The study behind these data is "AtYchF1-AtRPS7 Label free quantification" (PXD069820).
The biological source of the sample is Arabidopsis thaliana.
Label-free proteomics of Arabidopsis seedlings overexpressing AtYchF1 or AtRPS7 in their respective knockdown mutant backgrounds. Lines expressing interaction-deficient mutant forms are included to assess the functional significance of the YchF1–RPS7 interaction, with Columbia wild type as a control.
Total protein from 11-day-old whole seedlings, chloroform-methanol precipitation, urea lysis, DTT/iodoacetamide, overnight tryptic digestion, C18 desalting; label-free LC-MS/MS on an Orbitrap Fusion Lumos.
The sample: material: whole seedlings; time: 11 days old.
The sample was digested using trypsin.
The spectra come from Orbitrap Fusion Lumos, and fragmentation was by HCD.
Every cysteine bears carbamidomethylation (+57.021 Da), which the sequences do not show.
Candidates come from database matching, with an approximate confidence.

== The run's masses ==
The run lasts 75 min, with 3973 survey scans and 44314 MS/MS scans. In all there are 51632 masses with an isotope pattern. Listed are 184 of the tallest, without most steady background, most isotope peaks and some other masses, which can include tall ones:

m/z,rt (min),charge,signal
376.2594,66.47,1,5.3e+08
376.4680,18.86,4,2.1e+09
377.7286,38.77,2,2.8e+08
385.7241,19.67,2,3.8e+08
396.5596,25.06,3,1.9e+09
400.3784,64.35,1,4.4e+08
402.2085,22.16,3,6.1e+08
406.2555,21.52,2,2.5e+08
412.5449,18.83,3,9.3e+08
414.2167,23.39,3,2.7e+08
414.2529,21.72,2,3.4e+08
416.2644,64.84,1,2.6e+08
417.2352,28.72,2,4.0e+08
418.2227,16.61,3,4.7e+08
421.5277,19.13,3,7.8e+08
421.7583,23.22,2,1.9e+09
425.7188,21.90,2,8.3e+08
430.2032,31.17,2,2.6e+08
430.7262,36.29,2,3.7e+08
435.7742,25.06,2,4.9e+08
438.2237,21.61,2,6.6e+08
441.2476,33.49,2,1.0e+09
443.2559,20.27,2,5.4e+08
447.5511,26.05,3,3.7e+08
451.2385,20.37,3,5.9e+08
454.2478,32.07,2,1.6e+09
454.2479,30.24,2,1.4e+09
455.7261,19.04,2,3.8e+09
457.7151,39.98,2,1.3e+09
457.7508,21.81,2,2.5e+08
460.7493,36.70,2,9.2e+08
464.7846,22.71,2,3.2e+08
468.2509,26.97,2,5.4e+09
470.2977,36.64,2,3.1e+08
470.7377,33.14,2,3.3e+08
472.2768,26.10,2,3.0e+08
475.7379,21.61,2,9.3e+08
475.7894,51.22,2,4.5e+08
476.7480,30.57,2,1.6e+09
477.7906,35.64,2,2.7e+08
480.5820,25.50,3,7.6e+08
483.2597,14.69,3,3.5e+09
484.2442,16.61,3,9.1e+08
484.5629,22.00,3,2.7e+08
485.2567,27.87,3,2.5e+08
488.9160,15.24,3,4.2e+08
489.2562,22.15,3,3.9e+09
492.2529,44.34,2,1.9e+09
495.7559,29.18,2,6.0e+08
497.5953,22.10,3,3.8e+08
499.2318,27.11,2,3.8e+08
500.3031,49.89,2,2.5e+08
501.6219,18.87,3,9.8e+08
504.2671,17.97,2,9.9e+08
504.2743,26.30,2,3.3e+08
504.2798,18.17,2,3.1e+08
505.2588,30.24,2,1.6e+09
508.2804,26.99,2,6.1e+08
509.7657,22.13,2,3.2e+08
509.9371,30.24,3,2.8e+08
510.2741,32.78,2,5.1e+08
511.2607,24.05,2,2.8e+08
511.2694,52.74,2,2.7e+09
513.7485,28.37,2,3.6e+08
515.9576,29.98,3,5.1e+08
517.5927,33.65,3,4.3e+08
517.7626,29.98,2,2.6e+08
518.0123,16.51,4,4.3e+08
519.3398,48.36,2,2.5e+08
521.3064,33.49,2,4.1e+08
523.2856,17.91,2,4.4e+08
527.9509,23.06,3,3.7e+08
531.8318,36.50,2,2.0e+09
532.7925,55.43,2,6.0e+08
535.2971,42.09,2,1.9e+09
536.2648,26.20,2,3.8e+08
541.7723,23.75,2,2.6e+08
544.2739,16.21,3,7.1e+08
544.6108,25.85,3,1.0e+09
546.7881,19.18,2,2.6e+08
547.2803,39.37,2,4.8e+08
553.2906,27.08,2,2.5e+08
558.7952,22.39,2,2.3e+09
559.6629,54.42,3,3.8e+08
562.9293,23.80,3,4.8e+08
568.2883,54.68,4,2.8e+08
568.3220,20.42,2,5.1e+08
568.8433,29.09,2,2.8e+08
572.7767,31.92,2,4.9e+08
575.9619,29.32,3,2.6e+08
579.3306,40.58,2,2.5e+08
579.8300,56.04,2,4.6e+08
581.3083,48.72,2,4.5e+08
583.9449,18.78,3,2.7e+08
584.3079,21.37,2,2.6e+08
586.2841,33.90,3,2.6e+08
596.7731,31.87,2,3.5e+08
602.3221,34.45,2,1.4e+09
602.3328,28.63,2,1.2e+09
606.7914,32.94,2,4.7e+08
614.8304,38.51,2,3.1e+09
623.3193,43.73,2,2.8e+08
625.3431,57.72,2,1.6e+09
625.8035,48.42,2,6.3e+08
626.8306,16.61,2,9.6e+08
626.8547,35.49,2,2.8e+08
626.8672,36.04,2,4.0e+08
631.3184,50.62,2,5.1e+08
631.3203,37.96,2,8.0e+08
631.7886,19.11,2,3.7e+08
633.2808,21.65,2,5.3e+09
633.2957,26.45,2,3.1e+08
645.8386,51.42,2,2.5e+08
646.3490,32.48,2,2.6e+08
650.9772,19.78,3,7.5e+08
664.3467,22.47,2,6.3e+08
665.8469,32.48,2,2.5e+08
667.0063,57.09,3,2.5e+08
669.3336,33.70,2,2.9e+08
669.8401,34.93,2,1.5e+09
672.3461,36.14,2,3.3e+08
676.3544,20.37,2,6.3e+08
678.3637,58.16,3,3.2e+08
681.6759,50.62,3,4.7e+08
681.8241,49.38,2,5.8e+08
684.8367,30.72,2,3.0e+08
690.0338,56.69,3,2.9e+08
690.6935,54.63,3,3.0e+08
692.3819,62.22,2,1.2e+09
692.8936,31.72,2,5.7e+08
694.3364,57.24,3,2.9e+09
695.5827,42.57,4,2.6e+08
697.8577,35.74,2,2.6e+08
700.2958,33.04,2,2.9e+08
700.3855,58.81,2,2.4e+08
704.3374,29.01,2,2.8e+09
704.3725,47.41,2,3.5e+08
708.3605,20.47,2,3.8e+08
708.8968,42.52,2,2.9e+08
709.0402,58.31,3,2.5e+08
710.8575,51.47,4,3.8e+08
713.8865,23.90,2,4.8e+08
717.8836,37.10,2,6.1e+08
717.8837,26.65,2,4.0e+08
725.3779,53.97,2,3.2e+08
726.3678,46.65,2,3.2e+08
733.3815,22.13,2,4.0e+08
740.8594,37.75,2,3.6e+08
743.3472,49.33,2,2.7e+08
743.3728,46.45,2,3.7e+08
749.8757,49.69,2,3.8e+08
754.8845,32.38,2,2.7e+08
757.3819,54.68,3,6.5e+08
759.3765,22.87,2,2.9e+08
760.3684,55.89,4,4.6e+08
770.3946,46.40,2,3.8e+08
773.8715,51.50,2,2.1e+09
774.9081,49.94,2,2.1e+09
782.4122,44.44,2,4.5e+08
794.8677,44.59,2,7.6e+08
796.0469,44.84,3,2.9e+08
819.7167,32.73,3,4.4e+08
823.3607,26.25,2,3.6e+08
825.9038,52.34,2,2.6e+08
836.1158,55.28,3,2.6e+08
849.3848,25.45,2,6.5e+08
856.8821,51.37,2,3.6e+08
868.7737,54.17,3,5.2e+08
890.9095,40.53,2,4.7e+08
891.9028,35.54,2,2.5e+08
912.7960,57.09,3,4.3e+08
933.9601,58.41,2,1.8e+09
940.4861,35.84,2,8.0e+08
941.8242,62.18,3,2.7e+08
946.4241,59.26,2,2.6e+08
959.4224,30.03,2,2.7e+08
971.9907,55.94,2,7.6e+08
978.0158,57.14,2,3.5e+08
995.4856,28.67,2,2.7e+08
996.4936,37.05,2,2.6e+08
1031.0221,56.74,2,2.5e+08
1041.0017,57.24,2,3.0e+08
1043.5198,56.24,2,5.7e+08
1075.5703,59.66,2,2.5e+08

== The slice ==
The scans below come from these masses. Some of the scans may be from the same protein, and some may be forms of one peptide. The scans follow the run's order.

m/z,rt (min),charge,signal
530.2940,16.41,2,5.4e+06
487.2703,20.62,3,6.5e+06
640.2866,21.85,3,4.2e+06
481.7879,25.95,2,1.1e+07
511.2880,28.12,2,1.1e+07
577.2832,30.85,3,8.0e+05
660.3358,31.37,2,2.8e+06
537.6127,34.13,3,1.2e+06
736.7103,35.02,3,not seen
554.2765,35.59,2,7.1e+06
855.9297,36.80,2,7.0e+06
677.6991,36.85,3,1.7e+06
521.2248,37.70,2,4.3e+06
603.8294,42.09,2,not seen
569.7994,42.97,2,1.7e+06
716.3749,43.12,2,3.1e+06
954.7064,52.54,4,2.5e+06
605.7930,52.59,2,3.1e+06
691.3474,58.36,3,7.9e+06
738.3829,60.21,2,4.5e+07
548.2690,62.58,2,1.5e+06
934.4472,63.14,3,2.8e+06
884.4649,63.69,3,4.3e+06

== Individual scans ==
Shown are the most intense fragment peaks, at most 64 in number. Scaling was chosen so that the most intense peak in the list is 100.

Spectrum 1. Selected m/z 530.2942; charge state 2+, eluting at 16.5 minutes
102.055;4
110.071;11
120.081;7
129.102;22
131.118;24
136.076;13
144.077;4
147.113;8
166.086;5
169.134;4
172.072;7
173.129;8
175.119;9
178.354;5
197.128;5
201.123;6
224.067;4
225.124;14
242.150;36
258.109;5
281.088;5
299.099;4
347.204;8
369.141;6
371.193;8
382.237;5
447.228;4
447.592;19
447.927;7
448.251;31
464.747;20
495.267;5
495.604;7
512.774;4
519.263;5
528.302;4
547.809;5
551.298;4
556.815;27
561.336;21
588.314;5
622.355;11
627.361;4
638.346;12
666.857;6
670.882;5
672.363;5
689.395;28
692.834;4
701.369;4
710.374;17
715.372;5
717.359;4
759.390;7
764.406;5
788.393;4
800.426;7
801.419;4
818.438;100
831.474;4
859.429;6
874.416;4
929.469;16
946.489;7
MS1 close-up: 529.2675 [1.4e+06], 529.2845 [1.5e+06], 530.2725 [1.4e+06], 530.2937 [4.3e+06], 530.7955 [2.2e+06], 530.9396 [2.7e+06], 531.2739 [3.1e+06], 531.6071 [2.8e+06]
First choice: LQEQITTAR - very high
Fragment annotation: 175.119 [y1+ +R]; 347.204 [y3+ +TA]; 448.251 [y4+ +T]; 561.336 [y5+ +I]; 689.395 [y6+ +Q]; 818.438 [y7+ +E]; 946.489 [y8+ +Q]; 242.150 [b2+ +LQ]; 371.193 [b3+ +E]; 672.363 [y6-NH3+]; 800.426 [y7-H2O+]; 801.419 [y7-NH3+]; 929.469 [y8-NH3+]; 464.747 [y8-H2O++]; 225.124 [b2-NH3+]; 258.109 [internal-QE]; 102.055 [imm. E]

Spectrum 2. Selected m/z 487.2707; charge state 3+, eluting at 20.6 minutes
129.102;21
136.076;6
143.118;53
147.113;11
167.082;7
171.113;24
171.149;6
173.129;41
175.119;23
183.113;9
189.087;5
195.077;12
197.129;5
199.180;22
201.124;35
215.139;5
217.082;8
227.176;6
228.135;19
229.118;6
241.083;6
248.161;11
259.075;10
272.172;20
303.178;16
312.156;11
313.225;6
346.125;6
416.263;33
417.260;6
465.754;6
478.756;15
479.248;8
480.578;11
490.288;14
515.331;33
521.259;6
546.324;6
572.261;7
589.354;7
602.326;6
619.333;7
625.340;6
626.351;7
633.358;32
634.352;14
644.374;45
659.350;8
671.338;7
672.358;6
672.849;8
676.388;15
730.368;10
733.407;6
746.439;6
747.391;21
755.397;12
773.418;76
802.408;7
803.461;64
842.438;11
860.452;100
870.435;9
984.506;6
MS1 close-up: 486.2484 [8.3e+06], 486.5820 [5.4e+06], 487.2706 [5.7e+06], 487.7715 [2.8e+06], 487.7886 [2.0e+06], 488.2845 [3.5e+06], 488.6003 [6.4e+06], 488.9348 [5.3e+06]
First choice: VQKGEELSVIETK - high
Fragment annotation: 147.113 [y1+ +K]; 248.161 [y2+ +T]; 490.288 [y4+ +IE]; 589.354 [y5+ +V]; 676.388 [y6+ +S]; 228.135 [b2+ +VQ]; 671.338 [b6+]; 129.102 [y1-H2O+]; 672.358 [y12-NH3++]

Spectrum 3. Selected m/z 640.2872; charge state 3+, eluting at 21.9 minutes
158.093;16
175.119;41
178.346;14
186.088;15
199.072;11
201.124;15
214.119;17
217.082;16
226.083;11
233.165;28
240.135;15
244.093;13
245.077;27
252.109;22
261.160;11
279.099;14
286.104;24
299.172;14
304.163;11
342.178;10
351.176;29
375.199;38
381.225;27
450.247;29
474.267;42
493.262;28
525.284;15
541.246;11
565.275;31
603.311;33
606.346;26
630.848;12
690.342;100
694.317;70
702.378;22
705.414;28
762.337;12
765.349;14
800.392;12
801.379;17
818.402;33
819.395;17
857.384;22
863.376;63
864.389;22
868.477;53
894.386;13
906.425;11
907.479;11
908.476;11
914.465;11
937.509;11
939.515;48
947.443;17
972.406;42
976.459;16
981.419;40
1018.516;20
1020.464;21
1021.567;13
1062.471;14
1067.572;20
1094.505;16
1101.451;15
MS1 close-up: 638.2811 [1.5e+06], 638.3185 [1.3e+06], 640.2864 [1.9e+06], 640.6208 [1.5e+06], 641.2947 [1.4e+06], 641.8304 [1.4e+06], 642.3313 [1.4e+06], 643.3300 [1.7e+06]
First choice: HNVVDEYDEQSEVAER - very high
Fragment annotation: 175.119 [y1+ +R]; 304.163 [y2+ +E]; 375.199 [y3+ +A]; 474.267 [y4+ +V]; 603.311 [y5+ +E]; 690.342 [y6+ +S]; 818.402 [y7+ +Q]; 947.443 [y8+ +E]; 1062.471 [y9+ +D]; 252.109 [b2+ +HN]; 351.176 [b3+ +V]; 450.247 [b4+ +V]; 565.275 [b5+ +D]; 694.317 [b6+ +E]; 857.384 [b7+ +Y]; 972.406 [b8+ +D]; 1101.451 [b9+ +E]; 158.093 [y1-NH3+]; 800.392 [y7-H2O+]; 801.379 [y7-NH3+]; 199.072 [internal-SE-H2O]; 217.082 [internal-SE]; 245.077 [internal-DE]; 279.099 [internal-YD]
Looks chimeric with: VNQAYVIGTSTK (2+, m/z 640.85): 214.119 [b2+]; 342.178 [b3+]; 493.262 [y5+]; 606.346 [y6+]; 705.414 [y7+]; 868.477 [y8+]; 939.515 [y9+]; 1067.572 [y10+]

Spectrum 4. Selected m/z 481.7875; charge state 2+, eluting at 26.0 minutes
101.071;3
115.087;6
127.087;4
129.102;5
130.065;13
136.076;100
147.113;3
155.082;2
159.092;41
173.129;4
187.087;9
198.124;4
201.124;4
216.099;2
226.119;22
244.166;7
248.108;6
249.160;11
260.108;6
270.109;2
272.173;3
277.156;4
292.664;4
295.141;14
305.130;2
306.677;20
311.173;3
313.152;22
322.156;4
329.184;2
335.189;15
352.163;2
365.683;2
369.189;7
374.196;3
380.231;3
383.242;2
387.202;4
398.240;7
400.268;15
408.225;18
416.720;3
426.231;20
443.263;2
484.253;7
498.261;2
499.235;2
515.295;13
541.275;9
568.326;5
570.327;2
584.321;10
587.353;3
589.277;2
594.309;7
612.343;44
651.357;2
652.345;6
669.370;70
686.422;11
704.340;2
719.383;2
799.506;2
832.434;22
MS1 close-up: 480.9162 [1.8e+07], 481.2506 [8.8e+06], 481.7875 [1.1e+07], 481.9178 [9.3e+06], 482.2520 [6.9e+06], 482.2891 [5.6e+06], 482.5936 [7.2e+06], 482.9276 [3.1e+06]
First choice: YLVQQLAK - very high
Fragment annotation: 147.113 [y1+ +K]; 587.353 [y5+]; 686.422 [y6+ +V]; 799.506 [y7+ +L]; 277.156 [b2+ +YL]; 129.102 [y1-H2O+]; 201.124 [y2-NH3+]; 570.327 [y5-NH3+]; 249.160 [a2+]; 101.071 [imm. Q]; 136.076 [imm. Y]

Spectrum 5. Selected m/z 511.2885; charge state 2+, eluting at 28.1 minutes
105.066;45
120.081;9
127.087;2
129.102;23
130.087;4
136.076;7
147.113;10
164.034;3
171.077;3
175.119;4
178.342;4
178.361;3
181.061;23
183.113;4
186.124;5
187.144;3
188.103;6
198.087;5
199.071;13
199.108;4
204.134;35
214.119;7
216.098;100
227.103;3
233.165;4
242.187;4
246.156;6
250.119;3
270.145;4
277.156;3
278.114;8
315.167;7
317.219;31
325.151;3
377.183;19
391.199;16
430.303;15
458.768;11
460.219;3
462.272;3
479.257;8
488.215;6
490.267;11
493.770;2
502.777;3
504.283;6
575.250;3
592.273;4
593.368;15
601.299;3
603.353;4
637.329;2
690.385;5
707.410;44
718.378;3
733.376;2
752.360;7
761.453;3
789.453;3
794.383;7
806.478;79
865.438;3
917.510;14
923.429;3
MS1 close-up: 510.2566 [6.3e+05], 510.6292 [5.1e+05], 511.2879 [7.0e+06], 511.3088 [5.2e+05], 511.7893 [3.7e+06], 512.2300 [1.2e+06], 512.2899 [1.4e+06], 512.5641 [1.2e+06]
First choice: no confident match

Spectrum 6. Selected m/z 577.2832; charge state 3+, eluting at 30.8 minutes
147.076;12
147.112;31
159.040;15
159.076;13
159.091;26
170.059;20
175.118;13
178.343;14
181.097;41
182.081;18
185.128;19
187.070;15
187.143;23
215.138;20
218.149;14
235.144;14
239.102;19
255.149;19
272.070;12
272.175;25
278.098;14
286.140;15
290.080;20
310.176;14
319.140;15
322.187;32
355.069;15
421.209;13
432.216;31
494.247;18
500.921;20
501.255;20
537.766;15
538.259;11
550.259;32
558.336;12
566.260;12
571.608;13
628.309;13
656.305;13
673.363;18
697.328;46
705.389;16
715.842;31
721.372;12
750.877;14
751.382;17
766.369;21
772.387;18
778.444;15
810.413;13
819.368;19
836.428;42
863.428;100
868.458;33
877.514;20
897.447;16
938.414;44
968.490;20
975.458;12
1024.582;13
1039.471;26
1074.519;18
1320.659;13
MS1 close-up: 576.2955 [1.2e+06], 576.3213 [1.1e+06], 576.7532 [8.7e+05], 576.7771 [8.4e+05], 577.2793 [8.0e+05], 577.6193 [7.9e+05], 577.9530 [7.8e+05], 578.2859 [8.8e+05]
First choice: WLDELNTHSDTTVAK - high
Fragment annotation: 147.112 [y1+ +K]; 218.149 [y2+ +A]; 721.372 [y7+]; 715.842 [y13++]; 772.387 [y14++ +L]; 421.209 [y8-NH3++]; 272.175 [a2+]; 571.608 [prec-NH3+++]; 159.091 [imm. W]

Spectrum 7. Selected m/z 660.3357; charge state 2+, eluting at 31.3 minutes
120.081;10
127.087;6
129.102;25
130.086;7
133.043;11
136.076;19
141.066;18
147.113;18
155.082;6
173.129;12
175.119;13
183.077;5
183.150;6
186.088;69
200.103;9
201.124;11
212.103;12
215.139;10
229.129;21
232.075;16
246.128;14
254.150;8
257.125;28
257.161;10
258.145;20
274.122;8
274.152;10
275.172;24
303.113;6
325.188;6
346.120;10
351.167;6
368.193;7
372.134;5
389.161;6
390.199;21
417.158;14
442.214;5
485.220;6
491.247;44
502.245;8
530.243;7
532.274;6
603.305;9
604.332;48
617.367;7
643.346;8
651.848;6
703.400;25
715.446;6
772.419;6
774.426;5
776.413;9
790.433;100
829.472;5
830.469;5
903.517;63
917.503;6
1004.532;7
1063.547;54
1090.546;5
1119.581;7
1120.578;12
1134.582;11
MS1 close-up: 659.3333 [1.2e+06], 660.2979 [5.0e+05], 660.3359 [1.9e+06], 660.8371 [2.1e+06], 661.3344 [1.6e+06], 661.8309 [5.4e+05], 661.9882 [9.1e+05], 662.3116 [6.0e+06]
First choice: GGAACLSVLTDQK - very high
Fragment annotation: 147.113 [y1+ +K]; 275.172 [y2+ +Q]; 390.199 [y3+ +D]; 491.247 [y4+ +T]; 604.332 [y5+ +L]; 703.400 [y6+ +V]; 790.433 [y7+ +S]; 903.517 [y8+ +L]; 1063.547 [y9+ +C]; 532.274 [y9++]; 1134.582 [y10+ +A]; 186.088 [b3+ +GGA]; 257.125 [b4+ +A]; 417.158 [b5+ +C]; 530.243 [b6+ +L]; 129.102 [y1-H2O+]; 130.086 [y1-NH3+]; 257.161 [y2-H2O+]; 258.145 [y2-NH3+]; 772.419 [y7-H2O+]; 229.129 [a4+]; 389.161 [a5+]; 502.245 [a6+]; 173.129 [internal-LS-CO]; 200.103 [internal-GAA]; 201.124 [internal-LS]; 215.139 [internal-LT]; 232.075 [internal-AC]; 246.128 [internal-CL-CO]; 274.122 [internal-CL]; 303.113 [internal-AAC]; 133.043 [imm. C(cam)]

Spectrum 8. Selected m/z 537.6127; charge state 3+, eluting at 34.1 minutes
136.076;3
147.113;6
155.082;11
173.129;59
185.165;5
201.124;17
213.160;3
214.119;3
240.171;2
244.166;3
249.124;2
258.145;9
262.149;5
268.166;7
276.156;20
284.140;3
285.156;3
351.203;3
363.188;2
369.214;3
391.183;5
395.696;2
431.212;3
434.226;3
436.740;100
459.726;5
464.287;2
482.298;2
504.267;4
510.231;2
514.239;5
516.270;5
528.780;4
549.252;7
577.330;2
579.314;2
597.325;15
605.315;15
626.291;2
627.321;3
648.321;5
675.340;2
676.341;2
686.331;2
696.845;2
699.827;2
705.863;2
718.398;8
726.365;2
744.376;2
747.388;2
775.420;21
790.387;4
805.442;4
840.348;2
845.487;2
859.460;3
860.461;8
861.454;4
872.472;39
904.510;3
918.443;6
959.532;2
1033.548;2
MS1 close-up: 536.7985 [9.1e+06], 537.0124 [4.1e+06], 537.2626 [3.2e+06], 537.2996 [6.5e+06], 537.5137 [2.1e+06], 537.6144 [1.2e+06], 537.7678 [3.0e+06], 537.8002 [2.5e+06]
First choice: SLETFEVDISNTKK - very high
Fragment annotation: 147.113 [y1+ +K]; 577.330 [y5+]; 805.442 [y7+ +DI]; 904.510 [y8+ +V]; 1033.548 [y9+ +E]; 705.863 [y12++ +ETF]; 201.124 [b2+ +SL]; 431.212 [b4+ +ET]; 173.129 [a2+]
Looks chimeric with: SLPGITIDEK (2+, m/z 536.80): 276.156 [y2+]; 391.183 [y3+]; 504.267 [y4+]; 605.315 [y5+]; 718.398 [y6+]; 775.420 [y7+]; 872.472 [y8+]

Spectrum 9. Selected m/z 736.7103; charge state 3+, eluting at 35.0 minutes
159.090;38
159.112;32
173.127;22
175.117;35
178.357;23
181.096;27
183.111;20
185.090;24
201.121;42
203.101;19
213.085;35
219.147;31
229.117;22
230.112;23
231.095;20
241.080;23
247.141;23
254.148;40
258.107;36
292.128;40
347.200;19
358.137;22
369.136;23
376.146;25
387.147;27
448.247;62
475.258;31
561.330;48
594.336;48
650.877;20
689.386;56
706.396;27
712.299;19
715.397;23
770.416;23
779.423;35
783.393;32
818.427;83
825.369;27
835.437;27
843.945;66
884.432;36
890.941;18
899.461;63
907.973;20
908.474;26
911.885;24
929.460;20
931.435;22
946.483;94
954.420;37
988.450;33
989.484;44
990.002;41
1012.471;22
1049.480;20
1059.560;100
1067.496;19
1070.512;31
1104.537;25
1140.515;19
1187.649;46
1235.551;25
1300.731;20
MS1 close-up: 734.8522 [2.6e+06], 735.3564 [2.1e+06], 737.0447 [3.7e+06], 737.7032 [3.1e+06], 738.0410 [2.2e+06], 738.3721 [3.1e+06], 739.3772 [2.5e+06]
Compared with scan 1, the neutral mass is about 1148.54 Da heavier. The peaks in common include that scan's y1+, y3+, y4+, y5+, y6+, y7+ and y8+.
First choice: ETYQEEQLKLQEQITTAR - very high
Fragment annotation: 175.117 [y1+ +R]; 347.200 [y3+ +TA]; 448.247 [y4+ +T]; 561.330 [y5+ +I]; 689.386 [y6+ +Q]; 818.427 [y7+ +E]; 946.483 [y8+ +Q]; 1059.560 [y9+ +L]; 594.336 [y10++ +K]; 650.877 [y11++ +L]; 779.423 [y13++ +EQ]; 843.945 [y14++ +E]; 907.973 [y15++ +Q]; 231.095 [b2+ +ET]; 929.460 [y8-NH3+]; 706.396 [y12-NH3++]; 770.416 [y13-H2O++]; 835.437 [y14-NH3++]; 899.461 [y15-NH3++]; 213.085 [b2-H2O+]; 376.146 [b3-H2O+]; 203.101 [a2+]; 230.112 [internal-QE-CO]; 258.107 [internal-QE]; 292.128 [internal-YQ]; 369.136 [internal-QEE-H2O]; 387.147 [internal-QEE]; 908.474 [y15++ isotope]

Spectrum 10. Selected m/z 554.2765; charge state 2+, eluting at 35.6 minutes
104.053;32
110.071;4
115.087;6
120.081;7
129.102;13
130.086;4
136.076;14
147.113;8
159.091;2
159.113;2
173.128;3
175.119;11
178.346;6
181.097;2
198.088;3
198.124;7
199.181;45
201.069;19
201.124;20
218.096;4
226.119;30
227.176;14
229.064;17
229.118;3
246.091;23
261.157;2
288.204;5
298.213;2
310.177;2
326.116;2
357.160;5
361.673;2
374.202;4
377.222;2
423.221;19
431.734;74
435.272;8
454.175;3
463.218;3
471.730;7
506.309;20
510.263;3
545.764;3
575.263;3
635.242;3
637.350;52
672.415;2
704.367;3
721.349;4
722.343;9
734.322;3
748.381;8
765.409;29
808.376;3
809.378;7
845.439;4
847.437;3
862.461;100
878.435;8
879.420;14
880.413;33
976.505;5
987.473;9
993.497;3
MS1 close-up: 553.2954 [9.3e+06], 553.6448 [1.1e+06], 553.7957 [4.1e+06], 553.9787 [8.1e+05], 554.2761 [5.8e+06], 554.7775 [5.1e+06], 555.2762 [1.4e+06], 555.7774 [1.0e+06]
First choice: MNPQMAFIR - very high
Fragment annotation: 175.119 [y1+ +R]; 288.204 [y2+ +I]; 435.272 [y3+ +F]; 506.309 [y4+ +A]; 637.350 [y5+ +M]; 765.409 [y6+ +Q]; 862.461 [y7+ +P]; 431.734 [y7++]; 976.505 [y8+ +N]; 246.091 [b2+ +MN]; 748.381 [y6-NH3+]; 845.439 [y7-NH3+]; 423.221 [y7-NH3++]; 229.064 [b2-NH3+]; 326.116 [b3-NH3+]; 454.175 [b4-NH3+]; 218.096 [a2+]; 545.764 [prec-NH3++]; 198.124 [internal-PQ-CO]; 226.119 [internal-PQ]; 357.160 [internal-PQM]; 575.263 [internal-PQMAF]; 104.053 [imm. M]; 120.081 [imm. F]

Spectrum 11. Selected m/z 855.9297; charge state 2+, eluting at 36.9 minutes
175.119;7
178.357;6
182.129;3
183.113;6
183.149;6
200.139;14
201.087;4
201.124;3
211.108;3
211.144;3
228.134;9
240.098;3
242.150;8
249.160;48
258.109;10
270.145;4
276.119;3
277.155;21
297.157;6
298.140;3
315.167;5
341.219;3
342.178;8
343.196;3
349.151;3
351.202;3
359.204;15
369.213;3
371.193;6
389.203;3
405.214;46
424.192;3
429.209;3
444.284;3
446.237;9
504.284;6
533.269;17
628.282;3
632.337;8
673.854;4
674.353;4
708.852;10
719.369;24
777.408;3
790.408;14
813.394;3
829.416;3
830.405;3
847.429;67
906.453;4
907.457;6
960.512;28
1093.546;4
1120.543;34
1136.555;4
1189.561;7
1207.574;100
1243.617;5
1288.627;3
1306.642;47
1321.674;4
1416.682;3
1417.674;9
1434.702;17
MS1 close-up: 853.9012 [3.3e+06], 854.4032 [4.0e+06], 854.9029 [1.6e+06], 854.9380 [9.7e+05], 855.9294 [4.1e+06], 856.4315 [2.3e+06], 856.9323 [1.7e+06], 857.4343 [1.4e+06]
First choice: YIQVSCLGASVSSPSR - very high
Fragment annotation: 175.119 [y1+ +R]; 359.204 [y3+ +PS]; 446.237 [y4+ +S]; 533.269 [y5+ +S]; 632.337 [y6+ +V]; 719.369 [y7+ +S]; 790.408 [y8+ +A]; 847.429 [y9+ +G]; 960.512 [y10+ +L]; 1120.543 [y11+ +C]; 1207.574 [y12+ +S]; 1306.642 [y13+ +V]; 1434.702 [y14+ +Q]; 277.155 [b2+ +YI]; 405.214 [b3+ +Q]; 504.284 [b4+ +V]; 342.178 [y3-NH3+]; 429.209 [y4-NH3+]; 829.416 [y9-H2O+]; 830.405 [y9-NH3+]; 1189.561 [y12-H2O+]; 1288.627 [y13-H2O+]; 1416.682 [y14-H2O+]; 1417.674 [y14-NH3+]; 708.852 [y14-H2O++]; 249.160 [a2+]; 200.139 [internal-QV-CO]; 228.134 [internal-QV]; 242.150 [internal-IQ]; 297.157 [internal-QVS-H2O]; 315.167 [internal-QVS]; 341.219 [internal-IQV]; 371.193 [internal-VSSP]

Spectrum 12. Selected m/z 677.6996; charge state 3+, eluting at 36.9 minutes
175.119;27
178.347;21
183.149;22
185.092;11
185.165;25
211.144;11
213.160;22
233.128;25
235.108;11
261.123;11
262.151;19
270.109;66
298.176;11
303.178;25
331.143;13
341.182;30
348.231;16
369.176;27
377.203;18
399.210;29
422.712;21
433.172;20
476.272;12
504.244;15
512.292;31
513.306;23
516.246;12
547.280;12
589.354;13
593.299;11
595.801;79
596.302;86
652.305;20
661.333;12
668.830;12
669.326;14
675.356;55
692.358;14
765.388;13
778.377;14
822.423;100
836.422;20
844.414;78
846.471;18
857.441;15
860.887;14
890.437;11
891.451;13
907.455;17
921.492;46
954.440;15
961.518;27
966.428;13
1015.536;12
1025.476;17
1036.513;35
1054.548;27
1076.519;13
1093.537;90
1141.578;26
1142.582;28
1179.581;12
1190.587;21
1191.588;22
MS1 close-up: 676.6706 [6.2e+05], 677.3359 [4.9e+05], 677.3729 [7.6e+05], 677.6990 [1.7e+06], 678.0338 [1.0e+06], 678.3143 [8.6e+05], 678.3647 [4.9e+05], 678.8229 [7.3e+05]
First choice: LRKDPLESMDSGILVTEK - high
Fragment annotation: 377.203 [y3+ +TEK]; 476.272 [y4+ +V]; 589.354 [y5+ +L]; 961.518 [y9+]; 1179.581 [y11+ +SM]; 513.306 [b4+]; 593.299 [b10++]

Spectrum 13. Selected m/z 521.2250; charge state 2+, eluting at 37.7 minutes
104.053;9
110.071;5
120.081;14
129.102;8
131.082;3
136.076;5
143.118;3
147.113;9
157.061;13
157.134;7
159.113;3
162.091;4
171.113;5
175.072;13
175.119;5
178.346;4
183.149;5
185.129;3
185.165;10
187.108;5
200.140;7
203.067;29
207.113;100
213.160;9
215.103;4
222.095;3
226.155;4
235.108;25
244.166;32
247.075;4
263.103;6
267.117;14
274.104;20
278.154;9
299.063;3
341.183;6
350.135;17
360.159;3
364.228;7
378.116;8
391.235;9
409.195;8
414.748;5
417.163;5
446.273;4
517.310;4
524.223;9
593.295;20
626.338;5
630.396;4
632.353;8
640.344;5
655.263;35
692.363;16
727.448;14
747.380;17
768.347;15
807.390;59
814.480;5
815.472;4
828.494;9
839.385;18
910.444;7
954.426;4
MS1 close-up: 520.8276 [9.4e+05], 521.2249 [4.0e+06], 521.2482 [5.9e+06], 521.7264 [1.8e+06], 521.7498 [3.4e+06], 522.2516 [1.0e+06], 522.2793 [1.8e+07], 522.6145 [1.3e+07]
First choice: SDAIMDMMK - very high
Fragment annotation: 147.113 [y1+ +K]; 278.154 [y2+ +M]; 409.195 [y3+ +M]; 524.223 [y4+ +D]; 655.263 [y5+ +M]; 768.347 [y6+ +I]; 839.385 [y7+ +A]; 203.067 [b2+ +SD]; 274.104 [b3+ +A]; 129.102 [y1-H2O+]; 175.072 [a2+]; 360.159 [internal-IMD]; 378.116 [internal-MDM]; 104.053 [imm. M]
Looks chimeric with: SFDVSDFPK (2+, m/z 521.25): 235.108 [b2+]; 244.166 [y2+]; 350.135 [b3+]; 391.235 [y3+]; 593.295 [y5+]; 692.363 [y6+]; 807.390 [y7+]

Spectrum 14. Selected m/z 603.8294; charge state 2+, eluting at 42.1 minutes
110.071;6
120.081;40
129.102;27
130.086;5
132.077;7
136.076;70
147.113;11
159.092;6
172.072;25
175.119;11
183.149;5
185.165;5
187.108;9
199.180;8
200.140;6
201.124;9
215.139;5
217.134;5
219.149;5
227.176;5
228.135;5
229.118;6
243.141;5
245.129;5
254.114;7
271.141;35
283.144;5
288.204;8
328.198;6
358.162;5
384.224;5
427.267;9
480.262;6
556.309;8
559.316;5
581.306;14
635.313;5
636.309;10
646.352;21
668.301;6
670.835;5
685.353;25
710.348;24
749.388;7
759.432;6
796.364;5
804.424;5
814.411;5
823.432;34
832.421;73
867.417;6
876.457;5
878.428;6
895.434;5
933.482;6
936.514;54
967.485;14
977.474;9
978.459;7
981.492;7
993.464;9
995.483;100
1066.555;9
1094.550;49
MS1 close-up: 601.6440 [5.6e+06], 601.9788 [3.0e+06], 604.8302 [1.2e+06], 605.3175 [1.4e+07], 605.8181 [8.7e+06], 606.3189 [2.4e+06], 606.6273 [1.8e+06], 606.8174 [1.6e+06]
First choice: NGVLLESFATR - very high
Fragment annotation: 175.119 [y1+ +R]; 581.306 [y5+]; 710.348 [y6+ +E]; 823.432 [y7+ +L]; 936.514 [y8+ +L]; 172.072 [b2+ +NG]; 271.141 [b3+ +V]; 384.224 [b4+ +L]; 254.114 [b3-NH3+]; 120.081 [imm. F]

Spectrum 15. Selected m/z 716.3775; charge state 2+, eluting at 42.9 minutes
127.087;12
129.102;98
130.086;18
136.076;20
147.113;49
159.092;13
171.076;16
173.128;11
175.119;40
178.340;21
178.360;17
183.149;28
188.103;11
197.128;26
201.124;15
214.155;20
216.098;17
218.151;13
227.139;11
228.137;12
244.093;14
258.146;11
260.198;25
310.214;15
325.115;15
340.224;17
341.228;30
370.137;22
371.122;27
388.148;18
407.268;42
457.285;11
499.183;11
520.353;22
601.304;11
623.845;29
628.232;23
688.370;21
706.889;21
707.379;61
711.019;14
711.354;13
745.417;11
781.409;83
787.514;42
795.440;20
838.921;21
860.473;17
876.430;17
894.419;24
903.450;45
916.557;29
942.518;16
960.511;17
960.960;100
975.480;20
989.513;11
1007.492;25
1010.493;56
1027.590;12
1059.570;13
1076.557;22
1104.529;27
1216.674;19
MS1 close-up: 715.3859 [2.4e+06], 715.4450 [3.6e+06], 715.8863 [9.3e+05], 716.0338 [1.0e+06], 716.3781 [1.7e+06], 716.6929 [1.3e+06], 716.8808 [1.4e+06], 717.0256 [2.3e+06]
First choice: QSGDQEAPVIFLK - very high
Fragment annotation: 147.113 [y1+ +K]; 260.198 [y2+ +L]; 407.268 [y3+ +F]; 520.353 [y4+ +I]; 787.514 [y7+ +APV]; 916.557 [y8+ +E]; 1216.674 [y11+ +GDQ]; 216.098 [b2+ +QS]; 388.148 [b4+ +GD]; 129.102 [y1-H2O+]; 130.086 [y1-NH3+]; 1027.590 [y9-NH3+]; 370.137 [b4-H2O+]; 371.122 [b4-NH3+]; 499.183 [b5-NH3+]; 628.232 [b6-NH3+]; 1007.492 [b10-H2O+]; 188.103 [a2+]; 707.379 [prec-H2O++]; 310.214 [internal-PVI]; 457.285 [internal-PVIF]

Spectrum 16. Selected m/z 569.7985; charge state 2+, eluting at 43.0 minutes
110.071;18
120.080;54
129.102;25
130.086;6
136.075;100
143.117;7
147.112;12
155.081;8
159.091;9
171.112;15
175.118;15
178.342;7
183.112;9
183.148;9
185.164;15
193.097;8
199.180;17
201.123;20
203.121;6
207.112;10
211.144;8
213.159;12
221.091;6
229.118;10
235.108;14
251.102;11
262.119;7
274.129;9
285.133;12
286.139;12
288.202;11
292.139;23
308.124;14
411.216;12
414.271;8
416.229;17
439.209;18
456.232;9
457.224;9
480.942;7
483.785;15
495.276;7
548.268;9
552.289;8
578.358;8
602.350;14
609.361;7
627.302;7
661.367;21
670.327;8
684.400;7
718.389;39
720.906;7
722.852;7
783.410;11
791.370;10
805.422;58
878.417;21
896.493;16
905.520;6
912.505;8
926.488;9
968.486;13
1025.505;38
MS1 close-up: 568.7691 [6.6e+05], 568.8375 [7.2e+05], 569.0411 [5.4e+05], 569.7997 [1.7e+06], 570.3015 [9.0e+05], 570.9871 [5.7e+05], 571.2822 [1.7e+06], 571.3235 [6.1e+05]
First choice: LGYSGPFELR - very high
Fragment annotation: 175.118 [y1+ +R]; 288.202 [y2+ +L]; 661.367 [y5+ +PFE]; 718.389 [y6+ +G]; 805.422 [y7+ +S]; 968.486 [y8+ +Y]; 1025.505 [y9+ +G]; 171.112 [b2+ +LG]; 143.117 [a2+]; 308.124 [internal-GYS]; 120.080 [imm. F]; 136.075 [imm. Y]

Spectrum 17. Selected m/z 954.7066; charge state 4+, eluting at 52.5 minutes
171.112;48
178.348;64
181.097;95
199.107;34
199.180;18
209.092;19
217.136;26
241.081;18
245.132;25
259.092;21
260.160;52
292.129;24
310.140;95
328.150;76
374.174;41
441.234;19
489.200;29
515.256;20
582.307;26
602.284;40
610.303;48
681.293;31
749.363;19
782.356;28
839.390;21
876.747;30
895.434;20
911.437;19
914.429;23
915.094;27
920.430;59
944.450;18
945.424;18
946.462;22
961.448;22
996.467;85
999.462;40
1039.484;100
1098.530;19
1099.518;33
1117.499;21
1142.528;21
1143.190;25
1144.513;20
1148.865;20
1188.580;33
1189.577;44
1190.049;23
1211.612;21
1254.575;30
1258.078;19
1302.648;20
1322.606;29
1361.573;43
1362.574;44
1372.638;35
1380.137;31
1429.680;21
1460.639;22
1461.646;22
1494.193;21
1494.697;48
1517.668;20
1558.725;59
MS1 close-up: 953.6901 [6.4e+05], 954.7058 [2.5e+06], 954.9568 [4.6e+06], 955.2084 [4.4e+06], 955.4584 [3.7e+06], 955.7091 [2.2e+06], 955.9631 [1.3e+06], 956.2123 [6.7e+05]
First choice: LMEVHGDYTAEDVGVKVDRPADETMVEEPTEIIGA - high
Fragment annotation: 260.160 [y3+ +IGA]; 1188.580 [y11+]; 245.132 [b2+ +LM]; 374.174 [b3+ +E]; 610.303 [b5+ +VH]; 782.356 [b7+ +GD]; 945.424 [b8+ +Y]; 1117.499 [b10+ +TA]; 1361.573 [b12+ +ED]; 681.293 [b12++]; 1460.639 [b13+ +V]; 1517.668 [b14+ +G]; 876.747 [b24+++]; 1380.137 [b25++ +M]; 920.430 [b25+++]; 1429.680 [b26++ +V]; 1494.193 [b27++ +E]; 996.467 [b27+++]; 1558.725 [b28++ +E]; 1039.484 [b28+++]; 217.136 [a2+]; 582.307 [a5+]; 310.140 [internal-EPT-H2O]; 328.150 [internal-EPT]; 441.234 [internal-PTEI]; 489.200 [internal-MVEE]; 1189.577 [y11+ isotope]; 1362.574 [b12+ isotope]; 1461.646 [b13+ isotope]; 1494.697 [b27++ isotope]

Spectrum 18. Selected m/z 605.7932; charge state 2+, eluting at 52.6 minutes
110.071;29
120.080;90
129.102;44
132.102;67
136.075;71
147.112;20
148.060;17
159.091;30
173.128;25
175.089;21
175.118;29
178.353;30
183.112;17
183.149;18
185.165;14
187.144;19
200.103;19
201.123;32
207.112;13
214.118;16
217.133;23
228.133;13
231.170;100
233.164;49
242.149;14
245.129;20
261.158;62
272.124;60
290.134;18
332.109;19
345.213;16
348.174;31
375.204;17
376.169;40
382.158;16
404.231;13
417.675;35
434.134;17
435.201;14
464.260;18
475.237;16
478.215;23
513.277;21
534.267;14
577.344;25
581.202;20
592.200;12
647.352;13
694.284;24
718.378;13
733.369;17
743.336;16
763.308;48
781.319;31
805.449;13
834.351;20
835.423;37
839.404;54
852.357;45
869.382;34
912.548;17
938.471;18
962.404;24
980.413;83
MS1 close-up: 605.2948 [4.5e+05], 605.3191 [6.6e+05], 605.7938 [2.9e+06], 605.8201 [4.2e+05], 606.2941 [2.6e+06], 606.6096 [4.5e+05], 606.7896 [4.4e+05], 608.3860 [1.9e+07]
First choice: no confident match

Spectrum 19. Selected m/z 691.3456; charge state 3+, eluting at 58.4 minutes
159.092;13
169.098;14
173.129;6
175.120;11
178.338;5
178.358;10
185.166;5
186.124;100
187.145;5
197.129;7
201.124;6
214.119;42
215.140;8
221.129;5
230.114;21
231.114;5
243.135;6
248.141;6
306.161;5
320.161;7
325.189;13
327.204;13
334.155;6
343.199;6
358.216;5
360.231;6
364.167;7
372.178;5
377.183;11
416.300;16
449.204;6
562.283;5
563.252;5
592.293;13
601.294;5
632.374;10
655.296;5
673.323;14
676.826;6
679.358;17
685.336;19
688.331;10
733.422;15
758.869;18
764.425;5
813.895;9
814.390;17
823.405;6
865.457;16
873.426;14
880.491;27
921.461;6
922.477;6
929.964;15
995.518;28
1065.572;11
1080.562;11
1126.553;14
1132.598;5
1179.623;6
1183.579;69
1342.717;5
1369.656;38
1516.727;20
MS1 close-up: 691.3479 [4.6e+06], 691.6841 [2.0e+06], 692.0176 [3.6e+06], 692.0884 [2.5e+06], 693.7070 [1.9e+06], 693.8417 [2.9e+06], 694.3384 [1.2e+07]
First choice: NVLTQFWGMDFTTDKLR - very high
Fragment annotation: 175.120 [y1+ +R]; 416.300 [y3+ +KL]; 632.374 [y5+ +TD]; 733.422 [y6+ +T]; 880.491 [y7+ +F]; 995.518 [y8+ +D]; 1126.553 [y9+ +M]; 1183.579 [y10+ +G]; 592.293 [y10++]; 1369.656 [y11+ +W]; 685.336 [y11++]; 1516.727 [y12+ +F]; 758.869 [y12++]; 873.426 [y14++ +TQ]; 929.964 [y15++ +L]; 214.119 [b2+ +NV]; 327.204 [b3+ +L]; 676.826 [y11-NH3++]; 813.895 [y13-H2O++]; 814.390 [y13-NH3++]; 186.124 [a2+]; 187.145 [internal-LT-CO]; 197.129 [internal-LT-H2O]; 215.140 [internal-LT]; 230.114 [internal-TQ]; 306.161 [internal-FW-CO]; 325.189 [internal-LTQ-H2O]; 334.155 [internal-FW]; 343.199 [internal-LTQ]; 377.183 [internal-TQF]; 159.092 [imm. W]

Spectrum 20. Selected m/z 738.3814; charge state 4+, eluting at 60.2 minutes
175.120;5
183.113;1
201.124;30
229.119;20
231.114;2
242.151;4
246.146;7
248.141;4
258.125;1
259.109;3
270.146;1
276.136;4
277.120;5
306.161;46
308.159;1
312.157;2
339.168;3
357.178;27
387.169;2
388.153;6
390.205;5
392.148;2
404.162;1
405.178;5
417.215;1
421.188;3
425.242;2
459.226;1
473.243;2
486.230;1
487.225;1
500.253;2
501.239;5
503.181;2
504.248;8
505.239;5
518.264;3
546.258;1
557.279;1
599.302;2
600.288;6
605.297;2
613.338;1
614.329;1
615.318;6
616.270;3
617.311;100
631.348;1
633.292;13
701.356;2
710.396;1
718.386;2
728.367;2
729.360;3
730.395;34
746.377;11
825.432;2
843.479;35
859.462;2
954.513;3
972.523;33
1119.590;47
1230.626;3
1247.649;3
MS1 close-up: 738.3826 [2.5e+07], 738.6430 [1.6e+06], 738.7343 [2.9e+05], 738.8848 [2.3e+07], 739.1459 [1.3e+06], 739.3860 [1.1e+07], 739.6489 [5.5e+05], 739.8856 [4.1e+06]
First choice: unidentified

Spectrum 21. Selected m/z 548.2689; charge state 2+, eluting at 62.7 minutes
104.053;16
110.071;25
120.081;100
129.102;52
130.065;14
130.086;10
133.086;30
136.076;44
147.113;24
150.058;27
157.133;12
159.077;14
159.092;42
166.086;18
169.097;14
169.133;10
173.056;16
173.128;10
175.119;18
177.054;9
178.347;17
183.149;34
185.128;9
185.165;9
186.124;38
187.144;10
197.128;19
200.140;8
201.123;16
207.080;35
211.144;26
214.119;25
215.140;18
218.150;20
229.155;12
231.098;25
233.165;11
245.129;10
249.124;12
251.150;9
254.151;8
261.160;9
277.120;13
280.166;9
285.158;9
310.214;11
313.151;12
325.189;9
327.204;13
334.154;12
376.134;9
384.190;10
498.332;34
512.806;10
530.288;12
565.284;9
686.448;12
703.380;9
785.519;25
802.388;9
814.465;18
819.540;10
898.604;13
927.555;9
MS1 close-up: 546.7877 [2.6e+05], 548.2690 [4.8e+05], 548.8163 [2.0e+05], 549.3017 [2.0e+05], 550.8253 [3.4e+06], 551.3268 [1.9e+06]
Compared with scan 19, this peptide measures about 976.49 Da lighter. The peaks in common include that scan's b2+ and b3+. Shifted by that mass: scan 19's y9+ to 150.058 (y1+ here).
First choice: NVLTQFWGM - moderate
Fragment annotation: 150.058 [y1+ +M]; 207.080 [y2+ +G]; 214.119 [b2+ +NV]; 327.204 [b3+ +L]; 703.380 [b6+ +TQF]; 186.124 [a2+]; 104.053 [imm. M]; 120.081 [imm. F]; 159.092 [imm. W]

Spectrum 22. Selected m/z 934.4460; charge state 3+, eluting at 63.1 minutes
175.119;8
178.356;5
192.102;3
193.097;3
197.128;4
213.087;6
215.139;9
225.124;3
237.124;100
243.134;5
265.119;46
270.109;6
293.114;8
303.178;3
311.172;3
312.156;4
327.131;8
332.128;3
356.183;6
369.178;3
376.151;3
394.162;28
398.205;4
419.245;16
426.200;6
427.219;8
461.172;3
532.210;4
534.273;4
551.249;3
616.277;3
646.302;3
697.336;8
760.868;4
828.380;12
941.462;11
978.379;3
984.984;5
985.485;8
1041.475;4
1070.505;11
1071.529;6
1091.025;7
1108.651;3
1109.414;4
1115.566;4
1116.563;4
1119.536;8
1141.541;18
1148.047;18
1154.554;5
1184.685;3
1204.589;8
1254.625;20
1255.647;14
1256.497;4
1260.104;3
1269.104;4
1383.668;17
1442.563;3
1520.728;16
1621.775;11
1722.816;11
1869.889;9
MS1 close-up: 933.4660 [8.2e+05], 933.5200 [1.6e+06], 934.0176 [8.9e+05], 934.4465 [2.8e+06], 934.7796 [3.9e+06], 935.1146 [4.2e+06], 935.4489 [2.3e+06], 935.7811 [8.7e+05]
First choice: TYELGGPDVFTTHELAEIMYDMIR - very high
Fragment annotation: 175.119 [y1+ +R]; 419.245 [y3+ +MI]; 534.273 [y4+ +D]; 697.336 [y5+ +Y]; 828.380 [y6+ +M]; 941.462 [y7+ +I]; 1070.505 [y8+ +E]; 1141.541 [y9+ +A]; 1254.625 [y10+ +L]; 1383.668 [y11+ +E]; 1520.728 [y12+ +H]; 760.868 [y12++]; 1621.775 [y13+ +T]; 1722.816 [y14+ +T]; 1869.889 [y15+ +F]; 984.984 [y16++ +V]; 1091.025 [y18++ +PD]; 1119.536 [y19++ +G]; 1148.047 [y20++ +G]; 1204.589 [y21++ +L]; 1269.104 [y22++ +E]; 265.119 [b2+ +TY]; 394.162 [b3+ +E]; 1260.104 [y22-H2O++]; 376.151 [b3-H2O+]; 237.124 [a2+]; 213.087 [internal-PD]; 215.139 [internal-EL-CO]; 225.124 [internal-EL-H2O]; 243.134 [internal-EL]; 270.109 [internal-GPD]; 293.114 [internal-YE]; 312.156 [internal-PDV]; 327.131 [internal-GGPD]; 369.178 [internal-GPDV]; 985.485 [y16++ isotope]

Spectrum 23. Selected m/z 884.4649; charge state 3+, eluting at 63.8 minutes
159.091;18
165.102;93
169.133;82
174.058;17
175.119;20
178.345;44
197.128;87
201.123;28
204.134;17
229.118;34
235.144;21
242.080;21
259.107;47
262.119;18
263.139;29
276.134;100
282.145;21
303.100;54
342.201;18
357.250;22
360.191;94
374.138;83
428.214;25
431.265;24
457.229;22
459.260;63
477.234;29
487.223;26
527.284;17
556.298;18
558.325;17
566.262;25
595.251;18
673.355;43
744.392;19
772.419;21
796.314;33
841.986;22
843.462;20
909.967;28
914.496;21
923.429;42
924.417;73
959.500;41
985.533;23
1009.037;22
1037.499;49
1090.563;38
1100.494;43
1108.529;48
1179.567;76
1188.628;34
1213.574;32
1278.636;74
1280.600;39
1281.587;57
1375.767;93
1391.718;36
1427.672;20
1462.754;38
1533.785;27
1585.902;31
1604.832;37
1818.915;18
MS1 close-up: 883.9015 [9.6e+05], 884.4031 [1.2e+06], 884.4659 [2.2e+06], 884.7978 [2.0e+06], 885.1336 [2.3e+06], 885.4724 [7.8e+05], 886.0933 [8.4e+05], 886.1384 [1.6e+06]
First choice: FQPVYVVDVAAAIVAALKDDGSSMGK - very high
Fragment annotation: 204.134 [y2+ +GK]; 566.262 [y6+]; 796.314 [y8+ +DD]; 924.417 [y9+ +K]; 1037.499 [y10+ +L]; 1108.529 [y11+ +A]; 1179.567 [y12+ +A]; 1278.636 [y13+ +V]; 1391.718 [y14+ +I]; 1462.754 [y15+ +A]; 1533.785 [y16+ +A]; 1604.832 [y17+ +A]; 1818.915 [y19+ +DV]; 909.967 [y19++]; 959.500 [y20++ +V]; 1009.037 [y21++ +V]; 1090.563 [y22++ +Y]; 1188.628 [y24++ +PV]; 276.134 [b2+ +FQ]; 259.107 [b2-NH3+]; 360.191 [internal-PVY]; 459.260 [internal-PVYV]; 477.234 [internal-YVVD]; 558.325 [internal-PVYVV]; 673.355 [internal-PVYVVD]

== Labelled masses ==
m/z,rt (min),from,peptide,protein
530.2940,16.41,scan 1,LQEQITTAR,CHLI2
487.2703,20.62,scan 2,VQKGEELSVIETK,CHLI2
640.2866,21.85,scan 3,HNVVDEYDEQSEVAER,At1g07700
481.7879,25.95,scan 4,YLVQQLAK,At2g20360
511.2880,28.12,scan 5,unknown,-
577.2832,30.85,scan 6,WLDELNTHSDTTVAK,RABA5C
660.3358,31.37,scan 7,GGAACLSVLTDQK,IGPS
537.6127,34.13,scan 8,SLETFEVDISNTKK,IGPS
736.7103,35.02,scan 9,ETYQEEQLKLQEQITTAR,CHLI2
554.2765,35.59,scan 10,MNPQMAFIR,SCP2
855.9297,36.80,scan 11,YIQVSCLGASVSSPSR,At2g20360
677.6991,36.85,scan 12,LRKDPLESMDSGILVTEK,CHLI2
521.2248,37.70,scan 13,SDAIMDMMK,SCP2
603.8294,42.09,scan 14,NGVLLESFATR,At1g07700
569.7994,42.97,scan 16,LGYSGPFELR,IGPS
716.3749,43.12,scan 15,QSGDQEAPVIFLK,At1g07700
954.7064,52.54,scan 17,LMEVHGDYTAEDVGVKVDRPADETMVEEPTEIIGA,RPS3AB
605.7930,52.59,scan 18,unknown,-
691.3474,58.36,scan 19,NVLTQFWGMDFTTDKLR,RPS3AB
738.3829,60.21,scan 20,unknown,-
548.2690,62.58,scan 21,NVLTQFWGM (uncertain),"RPS3AB, if the peptide is right"
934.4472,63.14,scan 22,TYELGGPDVFTTHELAEIMYDMIR,At2g20360
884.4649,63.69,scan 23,FQPVYVVDVAAAIVAALKDDGSSMGK,At2g20360

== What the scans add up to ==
- Scans 1, 2, 9 and 12: 4 peptides of Magnesium-chelatase subunit ChlI-2, chloroplastic (CHLI2, Q5XF33). These scans cover residues 159-171, 311-328 and 395-412 of its 418 residues.
- Scans 3, 14 and 15: 3 peptides of Thioredoxin-like 4, chloroplastic (At1g07700, Q9C5C5). These scans cover residues 135-163 and 177-187 of its 204 residues.
- Scans 4, 11, 22 and 23: 4 peptides of NADH dehydrogenase [ubiquinone] 1 alpha subcomplex subunit 9, mitochondrial (At2g20360, Q9SK66). These scans cover residues 83-90, 180-195 and 253-302 of its 402 residues.
- Scans 7, 8 and 16: 3 peptides of Indole-3-glycerol phosphate synthase, chloroplastic (IGPS, P49572). These scans cover residues 108-117, 212-224 and 322-335 of its 402 residues.
- Scans 10 and 13: 2 peptides of Sterol carrier protein 2 (SCP2, Q9FMN0). These scans cover residues 8-16 and 89-97 of its 123 residues.
- Scans 17 and 19: 2 peptides of Small ribosomal subunit protein eS1y (RPS3AB, Q42262). These scans cover residues 95-111 and 228-262 of its 262 residues. Scan 21 may belong here too.